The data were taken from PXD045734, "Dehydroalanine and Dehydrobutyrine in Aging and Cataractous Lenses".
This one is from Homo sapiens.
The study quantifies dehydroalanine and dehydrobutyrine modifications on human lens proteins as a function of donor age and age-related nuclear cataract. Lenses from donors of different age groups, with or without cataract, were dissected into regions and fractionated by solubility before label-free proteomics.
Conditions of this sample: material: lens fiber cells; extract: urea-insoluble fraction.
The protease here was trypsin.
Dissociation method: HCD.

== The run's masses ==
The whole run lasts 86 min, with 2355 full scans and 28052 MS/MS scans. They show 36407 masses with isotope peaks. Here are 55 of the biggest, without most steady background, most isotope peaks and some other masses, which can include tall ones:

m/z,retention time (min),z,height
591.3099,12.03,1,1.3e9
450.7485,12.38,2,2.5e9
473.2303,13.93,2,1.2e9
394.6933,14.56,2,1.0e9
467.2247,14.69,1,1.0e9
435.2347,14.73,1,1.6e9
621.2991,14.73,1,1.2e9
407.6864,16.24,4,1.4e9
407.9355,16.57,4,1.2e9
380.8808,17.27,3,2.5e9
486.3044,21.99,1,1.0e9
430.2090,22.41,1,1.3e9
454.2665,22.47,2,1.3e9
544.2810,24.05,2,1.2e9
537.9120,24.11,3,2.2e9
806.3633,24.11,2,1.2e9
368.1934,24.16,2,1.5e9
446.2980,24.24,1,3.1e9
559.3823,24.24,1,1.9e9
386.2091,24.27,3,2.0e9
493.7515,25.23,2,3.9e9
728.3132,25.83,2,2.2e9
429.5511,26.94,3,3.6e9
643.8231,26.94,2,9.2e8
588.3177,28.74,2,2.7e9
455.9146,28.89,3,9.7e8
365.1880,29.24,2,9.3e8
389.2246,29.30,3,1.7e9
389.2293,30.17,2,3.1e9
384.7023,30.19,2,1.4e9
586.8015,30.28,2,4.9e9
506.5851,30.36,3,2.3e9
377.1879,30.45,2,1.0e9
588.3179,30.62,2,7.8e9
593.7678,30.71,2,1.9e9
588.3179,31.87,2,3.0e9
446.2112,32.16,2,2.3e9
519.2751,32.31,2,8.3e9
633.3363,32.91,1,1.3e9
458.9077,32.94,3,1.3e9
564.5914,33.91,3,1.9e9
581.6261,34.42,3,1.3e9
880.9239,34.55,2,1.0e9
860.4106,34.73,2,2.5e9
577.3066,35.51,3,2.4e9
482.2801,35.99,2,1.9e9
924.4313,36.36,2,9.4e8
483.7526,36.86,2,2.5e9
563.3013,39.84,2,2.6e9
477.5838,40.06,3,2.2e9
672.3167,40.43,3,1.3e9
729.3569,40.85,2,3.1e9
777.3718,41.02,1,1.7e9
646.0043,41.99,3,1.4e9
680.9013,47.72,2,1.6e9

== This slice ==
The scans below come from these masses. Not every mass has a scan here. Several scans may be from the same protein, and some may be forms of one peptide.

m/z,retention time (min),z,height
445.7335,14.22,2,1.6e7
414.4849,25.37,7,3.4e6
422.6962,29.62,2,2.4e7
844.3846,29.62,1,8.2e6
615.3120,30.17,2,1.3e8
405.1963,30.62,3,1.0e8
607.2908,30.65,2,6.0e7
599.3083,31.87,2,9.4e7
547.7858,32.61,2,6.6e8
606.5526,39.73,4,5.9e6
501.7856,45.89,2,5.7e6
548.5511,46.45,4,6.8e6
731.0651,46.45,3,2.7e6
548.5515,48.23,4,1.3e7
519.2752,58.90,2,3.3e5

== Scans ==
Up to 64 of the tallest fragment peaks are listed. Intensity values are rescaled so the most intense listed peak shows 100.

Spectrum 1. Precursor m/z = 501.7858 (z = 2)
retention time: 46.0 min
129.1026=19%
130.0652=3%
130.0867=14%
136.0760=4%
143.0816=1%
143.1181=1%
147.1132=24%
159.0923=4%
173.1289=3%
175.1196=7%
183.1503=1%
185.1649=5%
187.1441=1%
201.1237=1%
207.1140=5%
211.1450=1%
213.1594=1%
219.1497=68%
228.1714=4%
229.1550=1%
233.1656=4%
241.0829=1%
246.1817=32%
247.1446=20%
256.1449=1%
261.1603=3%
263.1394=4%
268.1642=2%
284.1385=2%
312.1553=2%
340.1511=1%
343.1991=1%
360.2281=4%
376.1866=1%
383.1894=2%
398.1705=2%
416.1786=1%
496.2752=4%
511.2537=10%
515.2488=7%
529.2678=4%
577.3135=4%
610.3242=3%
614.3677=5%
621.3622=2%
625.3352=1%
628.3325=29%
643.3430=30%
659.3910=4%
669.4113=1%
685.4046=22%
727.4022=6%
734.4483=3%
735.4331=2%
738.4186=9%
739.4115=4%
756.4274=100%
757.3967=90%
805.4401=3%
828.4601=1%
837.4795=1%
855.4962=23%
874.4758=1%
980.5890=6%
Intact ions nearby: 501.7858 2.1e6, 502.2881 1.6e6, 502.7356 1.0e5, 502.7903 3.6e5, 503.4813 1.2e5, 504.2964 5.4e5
Best hit: FVIFLDVK, carrying a sodium ion in place of a proton (+21.982 Da) at an undetermined site (probable)
Source protein: Alpha-crystallin A chain (CRYAA, P02489)
Explained peaks: 129.10 y1-H2O, 130.09 y1-NH3, 147.11 y1, 185.16 int. VI-CO, 213.16 int. VI, 219.15 a2, 228.17 y2-H2O, 229.16 y2-NH3, 233.17 int. IF-CO, 246.18 y2, 247.14 b2, 261.16 int. IF, 360.23 b3, 383.19 y3, 398.17 int. FLD(na), 496.28 y4, 511.25 int. IFLD(na), 625.34 y5-H2O, 643.34 y5, 738.42 y6-H2O, 756.43 y6, 757.40 b6, 837.48 y7-H2O, 855.50 y7

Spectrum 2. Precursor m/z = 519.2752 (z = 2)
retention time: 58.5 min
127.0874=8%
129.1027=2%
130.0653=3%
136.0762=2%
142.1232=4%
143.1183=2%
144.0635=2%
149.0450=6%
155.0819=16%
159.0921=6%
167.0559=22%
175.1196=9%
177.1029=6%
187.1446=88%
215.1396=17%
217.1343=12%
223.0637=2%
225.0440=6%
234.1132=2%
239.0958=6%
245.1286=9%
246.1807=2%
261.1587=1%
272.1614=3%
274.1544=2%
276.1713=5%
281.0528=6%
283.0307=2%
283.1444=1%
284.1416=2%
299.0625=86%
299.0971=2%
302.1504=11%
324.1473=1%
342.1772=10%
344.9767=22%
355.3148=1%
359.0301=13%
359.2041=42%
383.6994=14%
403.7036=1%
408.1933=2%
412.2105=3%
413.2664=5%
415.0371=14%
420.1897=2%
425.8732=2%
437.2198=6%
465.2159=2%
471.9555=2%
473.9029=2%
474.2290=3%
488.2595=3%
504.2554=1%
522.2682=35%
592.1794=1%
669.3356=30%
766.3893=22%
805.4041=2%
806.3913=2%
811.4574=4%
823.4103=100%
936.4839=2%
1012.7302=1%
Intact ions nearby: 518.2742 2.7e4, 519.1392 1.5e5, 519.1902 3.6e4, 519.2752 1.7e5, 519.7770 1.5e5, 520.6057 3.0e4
Best hit: TLGPFYPSR (confident)
Source protein: Alpha-crystallin A chain (CRYAA, P02489)
Explained peaks: 127.09 int. GP-CO, 136.08 immonium Y, 155.08 int. GP, 175.12 y1, 187.14 a2, 215.14 b2, 217.13 int. PF-CO, 245.13 int. PF, 272.16 b3, 302.15 int. GPF, 342.18 y3-NH3, 359.20 y3, 383.70 y6^2+, 408.19 int. PFY, 412.21 y7^2+, 465.22 int. GPFY, 504.26 y4-H2O, 522.27 y4, 669.34 y5, 766.39 y6, 805.40 y7-H2O, 806.39 y7-NH3, 823.41 y7

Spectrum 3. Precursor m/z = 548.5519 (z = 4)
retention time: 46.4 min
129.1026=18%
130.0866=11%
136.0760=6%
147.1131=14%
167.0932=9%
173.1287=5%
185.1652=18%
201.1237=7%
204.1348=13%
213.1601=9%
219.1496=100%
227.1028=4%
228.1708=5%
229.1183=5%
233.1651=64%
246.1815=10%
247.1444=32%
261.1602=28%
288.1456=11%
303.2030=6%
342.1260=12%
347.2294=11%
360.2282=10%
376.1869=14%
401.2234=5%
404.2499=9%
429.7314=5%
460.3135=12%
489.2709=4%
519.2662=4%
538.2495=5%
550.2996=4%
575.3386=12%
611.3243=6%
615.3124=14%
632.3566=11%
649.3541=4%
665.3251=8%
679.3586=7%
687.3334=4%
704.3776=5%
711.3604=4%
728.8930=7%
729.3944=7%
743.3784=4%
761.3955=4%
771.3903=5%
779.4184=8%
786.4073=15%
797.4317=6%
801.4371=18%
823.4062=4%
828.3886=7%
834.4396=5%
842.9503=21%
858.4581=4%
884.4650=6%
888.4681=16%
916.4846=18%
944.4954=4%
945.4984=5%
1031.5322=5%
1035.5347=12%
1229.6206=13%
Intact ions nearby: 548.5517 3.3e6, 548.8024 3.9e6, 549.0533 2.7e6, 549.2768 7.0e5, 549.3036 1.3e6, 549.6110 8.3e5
Relative to scan 1, this peptide measures about 1188.62 Da heavier. Recurring here: that scan's b2, b3, y1 and y2.
Best hit: FVIFLDVKH(cam)FSPEDLTVK (likely)
Source protein: Alpha-crystallin A chain (CRYAA, P02489), if the peptide is right
Explained peaks: 129.10 y1-H2O, 130.09 y1-NH3, 147.11 y1, 173.13 int. TV-CO, 185.17 int. VI-CO, 201.12 int. TV, 213.16 int. VI, 219.15 a2, 227.10 int. PE, 228.17 y2-H2O, 229.12 int. LD, 233.17 int. IF-CO, 246.18 y2, 247.14 b2, 261.16 int. IF, 347.23 y3, 360.23 b3, 376.19 int. FLD, 401.22 y7^2+, 460.31 y4, 489.27 int. IFLD, 575.34 y5, 611.32 y15^3+, 615.31 y10^2+, 679.36 y11^2+, 704.38 y6, 728.89 y12^2+, 729.39 y12^2+ isotope, 786.41 y13^2+, 801.44 y7, 834.44 y14-NH3^2+, 842.95 y14^2+, 888.47 y8, 916.48 y15^2+, 1035.53 y9, 1229.62 y10

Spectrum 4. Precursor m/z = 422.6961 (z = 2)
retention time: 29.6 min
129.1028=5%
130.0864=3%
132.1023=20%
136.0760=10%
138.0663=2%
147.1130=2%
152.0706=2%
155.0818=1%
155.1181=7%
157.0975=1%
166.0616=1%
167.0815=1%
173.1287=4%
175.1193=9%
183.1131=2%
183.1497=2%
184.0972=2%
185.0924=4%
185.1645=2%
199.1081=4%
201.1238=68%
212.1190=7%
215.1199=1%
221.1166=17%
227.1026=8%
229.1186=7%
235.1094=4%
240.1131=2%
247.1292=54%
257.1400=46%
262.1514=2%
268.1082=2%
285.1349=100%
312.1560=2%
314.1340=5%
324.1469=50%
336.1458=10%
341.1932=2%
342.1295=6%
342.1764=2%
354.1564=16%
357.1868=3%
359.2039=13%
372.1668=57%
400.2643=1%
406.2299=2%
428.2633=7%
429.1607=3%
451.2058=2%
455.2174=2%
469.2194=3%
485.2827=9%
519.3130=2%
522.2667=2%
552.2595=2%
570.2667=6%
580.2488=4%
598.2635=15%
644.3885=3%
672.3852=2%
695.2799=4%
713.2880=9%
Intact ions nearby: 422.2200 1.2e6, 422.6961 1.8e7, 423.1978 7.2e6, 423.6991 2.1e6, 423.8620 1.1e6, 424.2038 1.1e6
Best hit: HFSPEDL (probable)
Source protein: Alpha-crystallin A chain (CRYAA, P02489)
Explained peaks: 132.10 y1, 157.10 int. SP-CO, 167.08 int. SP-H2O, 185.09 int. SP, 199.11 int. PE-CO, 227.10 int. PE, 229.12 y2-H2O, 235.11 int. FS, 247.13 y2, 257.14 a2, 285.13 b2, 314.13 int. SPE, 342.13 int. PED, 354.16 b3-H2O, 372.17 b3, 429.16 int. SPED, 451.21 b4-H2O, 455.22 y4-H2O, 469.22 b4, 570.27 a5, 580.25 b5-H2O, 598.26 b5, 695.28 b6-H2O, 713.29 b6

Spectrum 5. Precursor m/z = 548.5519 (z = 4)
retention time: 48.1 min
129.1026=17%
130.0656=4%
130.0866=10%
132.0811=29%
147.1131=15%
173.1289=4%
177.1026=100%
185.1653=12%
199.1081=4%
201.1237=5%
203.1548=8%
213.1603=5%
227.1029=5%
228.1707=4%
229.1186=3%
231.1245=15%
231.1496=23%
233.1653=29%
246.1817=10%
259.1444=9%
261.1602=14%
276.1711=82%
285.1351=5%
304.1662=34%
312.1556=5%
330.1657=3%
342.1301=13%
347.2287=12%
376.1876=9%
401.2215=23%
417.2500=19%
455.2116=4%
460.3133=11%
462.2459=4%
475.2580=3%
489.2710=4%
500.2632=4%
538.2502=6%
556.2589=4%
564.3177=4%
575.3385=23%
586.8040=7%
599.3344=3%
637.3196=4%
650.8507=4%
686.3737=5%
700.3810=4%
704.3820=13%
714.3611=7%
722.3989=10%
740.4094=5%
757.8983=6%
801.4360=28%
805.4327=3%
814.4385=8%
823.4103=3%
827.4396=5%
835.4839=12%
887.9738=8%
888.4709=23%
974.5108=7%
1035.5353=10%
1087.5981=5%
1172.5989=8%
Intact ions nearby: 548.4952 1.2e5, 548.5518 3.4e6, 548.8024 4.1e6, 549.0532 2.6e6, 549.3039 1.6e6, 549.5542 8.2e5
Best hit: (cam)-FVIFLDVKHFSPEDLTVK (likely)
Source protein: Alpha-crystallin A chain (CRYAA, P02489), if the peptide is right
Explained peaks: 129.10 y1-H2O, 130.09 y1-NH3, 147.11 y1, 173.13 int. TV-CO, 177.10 a1, 185.17 int. VI-CO, 199.11 int. PE-CO, 201.12 int. TV, 213.16 int. VI, 227.10 int. PE, 228.17 y2-H2O, 229.12 int. LD, 233.17 int. IF-CO, 246.18 y2, 261.16 int. IF, 276.17 a2, 285.14 int. HF, 304.17 b2, 312.16 int. DLT-H2O, 330.17 int. DLT, 342.13 int. PED, 347.23 y3, 376.19 int. FLD, 401.22 y7^2+, 417.25 b3, 455.21 int. PEDL, 460.31 y4, 475.26 int. FLDV, 489.27 int. IFLD, 500.26 int. KHFS, 556.26 int. PEDLT, 564.32 b4, 575.34 y5, 586.80 y10^2+, 650.85 y11^2+, 686.37 y6-H2O, 700.38 y12^2+, 704.38 y6, 757.90 y13^2+, 801.44 y7, 805.43 y14-H2O^2+, 814.44 y14^2+, 887.97 y15^2+, 888.47 y8, 1035.54 y9, 1172.60 y10

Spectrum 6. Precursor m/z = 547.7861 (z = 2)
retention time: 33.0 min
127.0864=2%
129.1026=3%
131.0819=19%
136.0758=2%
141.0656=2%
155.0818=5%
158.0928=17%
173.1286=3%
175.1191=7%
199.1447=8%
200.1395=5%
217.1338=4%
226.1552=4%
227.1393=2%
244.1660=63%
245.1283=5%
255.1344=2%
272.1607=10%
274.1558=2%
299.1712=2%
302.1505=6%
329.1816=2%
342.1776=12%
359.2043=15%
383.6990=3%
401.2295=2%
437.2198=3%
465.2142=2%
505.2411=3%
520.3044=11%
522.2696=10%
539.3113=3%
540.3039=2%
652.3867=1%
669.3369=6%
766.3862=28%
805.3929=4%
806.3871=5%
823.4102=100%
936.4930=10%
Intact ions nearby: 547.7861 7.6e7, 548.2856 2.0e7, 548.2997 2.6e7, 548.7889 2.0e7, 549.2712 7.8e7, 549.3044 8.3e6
Against scan 2, the neutral mass is about 57.02 Da heavier. Shared peaks include that scan's y1, y3, y4, y5, y6, y6^2+ and y7. Shifted by that mass: that scan's b2 to 272.16, b3 to 329.18.
Best hit: (cam)-TLGPFYPSR (likely)
Source protein: Alpha-crystallin A chain (CRYAA, P02489), if the peptide is right
Explained peaks: 127.09 int. GP-CO, 131.08 a1, 136.08 immonium Y, 155.08 int. GP, 158.09 y1-NH3, 175.12 y1, 217.13 int. PF-CO, 244.17 a2, 245.13 int. PF, 272.16 b2, 302.15 int. GPF, 329.18 b3, 342.18 y3-NH3, 359.20 y3, 383.70 y6^2+, 465.21 int. GPFY, 505.24 y4-NH3, 522.27 y4, 669.34 y5, 766.39 y6, 805.39 y7-H2O, 806.39 y7-NH3, 823.41 y7, 936.49 y8

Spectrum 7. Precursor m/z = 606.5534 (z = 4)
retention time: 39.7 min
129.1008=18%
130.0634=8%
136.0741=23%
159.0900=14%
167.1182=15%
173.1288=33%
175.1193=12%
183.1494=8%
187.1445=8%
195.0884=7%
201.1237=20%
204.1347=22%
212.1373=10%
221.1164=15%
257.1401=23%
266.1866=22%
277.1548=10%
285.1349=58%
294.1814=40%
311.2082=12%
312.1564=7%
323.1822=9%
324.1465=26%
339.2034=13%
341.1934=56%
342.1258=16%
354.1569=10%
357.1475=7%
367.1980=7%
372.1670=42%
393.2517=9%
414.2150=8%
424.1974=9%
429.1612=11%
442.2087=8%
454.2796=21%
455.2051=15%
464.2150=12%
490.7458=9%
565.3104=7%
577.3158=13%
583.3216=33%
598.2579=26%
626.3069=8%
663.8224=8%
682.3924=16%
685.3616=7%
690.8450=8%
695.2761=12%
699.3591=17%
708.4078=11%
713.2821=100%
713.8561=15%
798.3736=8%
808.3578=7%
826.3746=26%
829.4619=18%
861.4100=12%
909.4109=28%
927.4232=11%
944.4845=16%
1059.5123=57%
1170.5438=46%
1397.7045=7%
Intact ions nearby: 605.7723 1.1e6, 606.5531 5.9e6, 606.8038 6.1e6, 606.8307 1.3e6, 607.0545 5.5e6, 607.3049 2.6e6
Against scan 4, this peptide measures about 1578.81 Da heavier. Shared peaks include scan 4's b2, b3 and b5.
Best hit: HFSPEDLTVKVQ(-nh3)DDFVEIHGK (likely)
Source protein: Alpha-crystallin A chain (CRYAA, P02489), if the peptide is right
Explained peaks: 129.10 y1-H2O, 173.13 int. TV-CO, 195.09 int. HG, 201.12 int. TV, 204.13 y2, 257.14 a2, 277.15 y7^3+, 285.13 b2, 323.18 y3-H2O, 339.20 int. KVQ(-nh3), 341.19 y3, 354.16 b3-H2O, 357.15 b6^2+, 372.17 b3, 429.16 int. SPED, 454.28 y4, 455.21 b8-H2O^2+, 464.22 b8^2+, 565.31 y5-H2O, 583.32 y5, 598.26 b5, 626.31 y11-H2O^2+, 682.39 y6, 690.85 y12-NH3^2+, 695.28 b6-H2O, 699.36 y12^2+, 798.37 a7, 808.36 b7-H2O, 826.37 b7, 829.46 y7, 909.41 b8-H2O, 927.42 b8, 944.48 y8, 1059.51 y9, 1170.54 y10, 1397.70 y12

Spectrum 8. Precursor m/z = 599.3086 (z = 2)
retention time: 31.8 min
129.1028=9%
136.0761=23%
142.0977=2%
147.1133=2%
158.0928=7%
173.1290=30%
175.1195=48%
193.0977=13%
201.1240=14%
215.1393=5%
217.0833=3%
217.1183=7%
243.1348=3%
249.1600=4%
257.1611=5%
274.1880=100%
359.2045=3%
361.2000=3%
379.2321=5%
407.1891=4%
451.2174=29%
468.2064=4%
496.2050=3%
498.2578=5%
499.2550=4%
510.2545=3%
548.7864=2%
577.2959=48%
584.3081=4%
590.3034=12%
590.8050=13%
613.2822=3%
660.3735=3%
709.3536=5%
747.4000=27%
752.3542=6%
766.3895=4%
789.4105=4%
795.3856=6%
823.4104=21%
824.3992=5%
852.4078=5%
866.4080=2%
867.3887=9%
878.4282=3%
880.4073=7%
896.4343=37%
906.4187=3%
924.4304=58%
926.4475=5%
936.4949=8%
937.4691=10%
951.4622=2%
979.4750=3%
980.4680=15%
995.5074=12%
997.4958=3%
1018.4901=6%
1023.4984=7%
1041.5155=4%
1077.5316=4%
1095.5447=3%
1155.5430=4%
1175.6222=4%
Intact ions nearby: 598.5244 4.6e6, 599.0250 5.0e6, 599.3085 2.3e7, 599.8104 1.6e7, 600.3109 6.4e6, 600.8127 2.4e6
Best hit: TVLDSGISEVR with a sodium ion in place of a proton (+21.982 Da) (unlocalised) (probable)
Source protein: Alpha-crystallin A chain (CRYAA, P02489)
Explained peaks: 158.09 y1-NH3, 173.13 a2, 175.12 y1, 201.12 b2, 217.08 int. SE, 257.16 y2-NH3, 274.19 y2, 451.22 b4, 499.26 y9^2+, 548.79 y10^2+, 590.30 parent-H2O^2+, 590.81 parent-H2O^2+ isotope, 660.37 y6, 747.40 y7, 795.39 b8, 866.41 y8-H2O, 867.39 y8-NH3, 896.43 a9, 906.42 b9-H2O, 924.43 b9, 980.47 y9-NH3, 995.51 a10, 997.50 y9, 1023.50 b10

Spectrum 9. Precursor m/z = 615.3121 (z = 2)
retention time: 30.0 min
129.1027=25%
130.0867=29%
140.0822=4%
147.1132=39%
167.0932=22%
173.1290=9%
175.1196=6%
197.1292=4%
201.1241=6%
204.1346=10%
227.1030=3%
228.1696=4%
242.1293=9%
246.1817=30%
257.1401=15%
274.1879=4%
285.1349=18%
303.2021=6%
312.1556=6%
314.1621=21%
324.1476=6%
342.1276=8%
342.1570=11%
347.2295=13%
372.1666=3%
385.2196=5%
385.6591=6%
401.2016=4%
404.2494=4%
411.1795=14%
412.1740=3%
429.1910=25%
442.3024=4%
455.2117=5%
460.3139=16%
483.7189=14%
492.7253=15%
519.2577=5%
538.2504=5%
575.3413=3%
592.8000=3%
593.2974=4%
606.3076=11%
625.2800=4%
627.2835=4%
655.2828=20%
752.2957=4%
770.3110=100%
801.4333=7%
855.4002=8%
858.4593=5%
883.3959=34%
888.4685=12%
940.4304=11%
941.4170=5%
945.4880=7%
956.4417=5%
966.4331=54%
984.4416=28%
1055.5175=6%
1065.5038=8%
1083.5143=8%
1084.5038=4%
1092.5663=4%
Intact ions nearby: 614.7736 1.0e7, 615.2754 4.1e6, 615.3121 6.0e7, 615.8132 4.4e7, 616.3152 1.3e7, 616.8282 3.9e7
Best hit: (cam)-HFSPEDLTVK (possible); alternatively H(cam)FSPEDLTVK (unlikely)
The fragments leave the site open.
Source protein: Alpha-crystallin A chain (CRYAA, P02489), if the peptide is right
Explained peaks under the best match: 129.10 y1-H2O, 130.09 y1-NH3, 147.11 y1, 167.09 a1, 173.13 int. TV-CO, 201.12 int. TV, 227.10 int. PE, 228.17 y2-H2O, 246.18 y2, 314.16 a2, 324.15 b2-H2O, 342.13 int. PED, 342.16 b2, 347.23 y3, 385.66 b6^2+, 411.18 b3-H2O, 429.19 b3, 442.30 y4-H2O, 455.21 int. PEDL, 460.31 y4, 483.72 b8-H2O^2+, 492.73 b8^2+, 575.34 y5, 606.31 parent-H2O^2+, 655.28 b5, 752.30 b6-H2O, 770.31 b6, 801.43 y7, 855.40 a7, 883.40 b7, 888.47 y8, 966.43 b8-H2O, 984.44 b8, 1055.52 a9, 1065.50 b9-H2O, 1083.51 b9

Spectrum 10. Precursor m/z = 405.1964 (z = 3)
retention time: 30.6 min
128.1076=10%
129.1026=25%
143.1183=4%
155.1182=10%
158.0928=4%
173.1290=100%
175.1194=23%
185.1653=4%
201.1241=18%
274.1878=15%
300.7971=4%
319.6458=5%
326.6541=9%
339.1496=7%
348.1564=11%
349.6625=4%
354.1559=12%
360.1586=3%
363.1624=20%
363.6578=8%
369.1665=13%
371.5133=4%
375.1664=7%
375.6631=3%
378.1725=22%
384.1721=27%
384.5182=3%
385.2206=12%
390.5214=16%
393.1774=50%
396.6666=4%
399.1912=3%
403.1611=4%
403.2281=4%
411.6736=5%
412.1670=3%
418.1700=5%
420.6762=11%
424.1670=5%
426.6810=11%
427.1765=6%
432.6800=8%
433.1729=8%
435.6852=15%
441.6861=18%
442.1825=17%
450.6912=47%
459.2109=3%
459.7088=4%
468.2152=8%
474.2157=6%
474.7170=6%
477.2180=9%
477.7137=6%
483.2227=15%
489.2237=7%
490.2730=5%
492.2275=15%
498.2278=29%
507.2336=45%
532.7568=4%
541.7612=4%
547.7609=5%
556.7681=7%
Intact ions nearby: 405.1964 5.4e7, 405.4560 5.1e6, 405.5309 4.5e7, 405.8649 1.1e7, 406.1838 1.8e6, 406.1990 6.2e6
Against scan 8, the neutral mass is about 15.96 Da heavier. The peaks in common include that scan's b2, y1 and y2. Shifted by that mass, divided by the ion's charge: that scan's y9^2+ to 507.23, y10^2+ to 556.77.
Best hit: TVLDSGISEVR with a calcium ion in place of two protons (+37.947 Da) (unlocalised) (probable)
Source protein: Alpha-crystallin A chain (CRYAA, P02489)
Explained peaks: 158.09 y1-NH3, 173.13 a2, 175.12 y1, 201.12 b2, 274.19 y2, 300.80 y8^3+, 349.66 y6^2+, 371.51 y10^3+, 384.17 y7-H2O^2+, 393.18 y7^2+, 399.19 parent-H2O^3+, 441.69 y8-H2O^2+, 442.18 y8-NH3^2+, 450.69 y8^2+, 498.23 y9-H2O^2+, 507.23 y9^2+, 547.76 y10-H2O^2+, 556.77 y10^2+

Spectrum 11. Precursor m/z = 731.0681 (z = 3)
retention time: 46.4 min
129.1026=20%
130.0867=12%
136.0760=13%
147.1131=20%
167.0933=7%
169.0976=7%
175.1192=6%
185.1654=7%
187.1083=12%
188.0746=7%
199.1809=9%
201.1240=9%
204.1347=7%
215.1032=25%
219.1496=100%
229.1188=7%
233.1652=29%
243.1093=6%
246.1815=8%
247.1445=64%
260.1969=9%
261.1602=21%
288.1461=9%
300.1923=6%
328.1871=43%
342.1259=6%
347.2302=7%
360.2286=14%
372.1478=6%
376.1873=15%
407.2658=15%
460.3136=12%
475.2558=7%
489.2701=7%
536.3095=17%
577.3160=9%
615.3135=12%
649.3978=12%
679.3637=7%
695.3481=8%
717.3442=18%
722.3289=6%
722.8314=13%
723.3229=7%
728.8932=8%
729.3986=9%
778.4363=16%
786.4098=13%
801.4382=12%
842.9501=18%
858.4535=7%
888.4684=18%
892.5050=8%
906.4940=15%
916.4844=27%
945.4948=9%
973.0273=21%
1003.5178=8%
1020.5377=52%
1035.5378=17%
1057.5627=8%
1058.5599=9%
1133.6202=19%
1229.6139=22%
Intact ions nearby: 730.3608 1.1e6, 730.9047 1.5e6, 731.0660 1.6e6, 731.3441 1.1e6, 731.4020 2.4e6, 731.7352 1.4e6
Against scan 1, the neutral mass is about 1188.63 Da heavier. Recurring here: scan 1's b2, b3, y1 and y2.
Best hit: FVIFLDVKH(cam)FSPEDLTVK (likely)
Source protein: Alpha-crystallin A chain (CRYAA, P02489), if the peptide is right
Explained peaks: 129.10 y1-H2O, 130.09 y1-NH3, 147.11 y1, 187.11 int. DV-CO, 201.12 int. TV, 215.10 int. DV, 219.15 a2, 229.12 int. LD, 233.17 int. IF-CO, 246.18 y2, 247.14 b2, 261.16 int. IF, 328.19 int. LDV, 347.23 y3, 360.23 b3, 376.19 int. FLD, 460.31 y4, 475.26 int. FLDV, 489.27 int. IFLD, 615.31 y10^2+, 679.36 y11^2+, 728.89 y12^2+, 729.40 y12^2+ isotope, 786.41 y13^2+, 801.44 y7, 842.95 y14^2+, 888.47 y8, 916.48 y15^2+, 973.03 y16^2+, 1035.54 y9, 1229.61 y10

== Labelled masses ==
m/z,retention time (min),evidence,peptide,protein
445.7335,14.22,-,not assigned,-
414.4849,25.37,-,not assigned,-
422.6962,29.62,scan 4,HFSPEDL,CRYAA
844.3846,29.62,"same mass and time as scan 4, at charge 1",HFSPEDL,CRYAA
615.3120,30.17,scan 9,(cam)-HFSPEDLTVK (only a guess),"CRYAA, if the peptide is right"
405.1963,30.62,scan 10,"TVLDSGISEVR plus a calcium ion in place of two protons (+37.947 Da), site not determined",CRYAA
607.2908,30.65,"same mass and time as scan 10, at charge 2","TVLDSGISEVR and a calcium ion in place of two protons (+37.947 Da), position not fixed by the fragments",CRYAA
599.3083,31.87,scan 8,TVLDSGISEVR with a sodium ion in place of a proton (+21.982 Da) (unlocalised),CRYAA
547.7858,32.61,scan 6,(cam)-TLGPFYPSR (uncertain),"CRYAA, if the peptide is right"
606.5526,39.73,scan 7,HFSPEDLTVKVQ(-nh3)DDFVEIHGK (uncertain),"CRYAA, if the peptide is right"
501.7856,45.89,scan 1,"FVIFLDVK and a sodium ion in place of a proton (+21.982 Da), position not fixed by the fragments",CRYAA
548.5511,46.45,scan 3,FVIFLDVKH(cam)FSPEDLTVK (uncertain),"CRYAA, if the peptide is right"
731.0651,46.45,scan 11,FVIFLDVKH(cam)FSPEDLTVK (uncertain),"CRYAA, if the peptide is right"
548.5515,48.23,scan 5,(cam)-FVIFLDVKHFSPEDLTVK (uncertain),"CRYAA, if the peptide is right"
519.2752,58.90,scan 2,TLGPFYPSR,CRYAA

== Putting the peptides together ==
- Scans 1, 2, 4, 8 and 10: 4 peptides of Alpha-crystallin A chain (CRYAA, P02489). These scans cover residues 13-21, 55-65 and 71-85 of its 173 residues. Scans 3, 5, 6, 7, 9 and 11 may belong here too.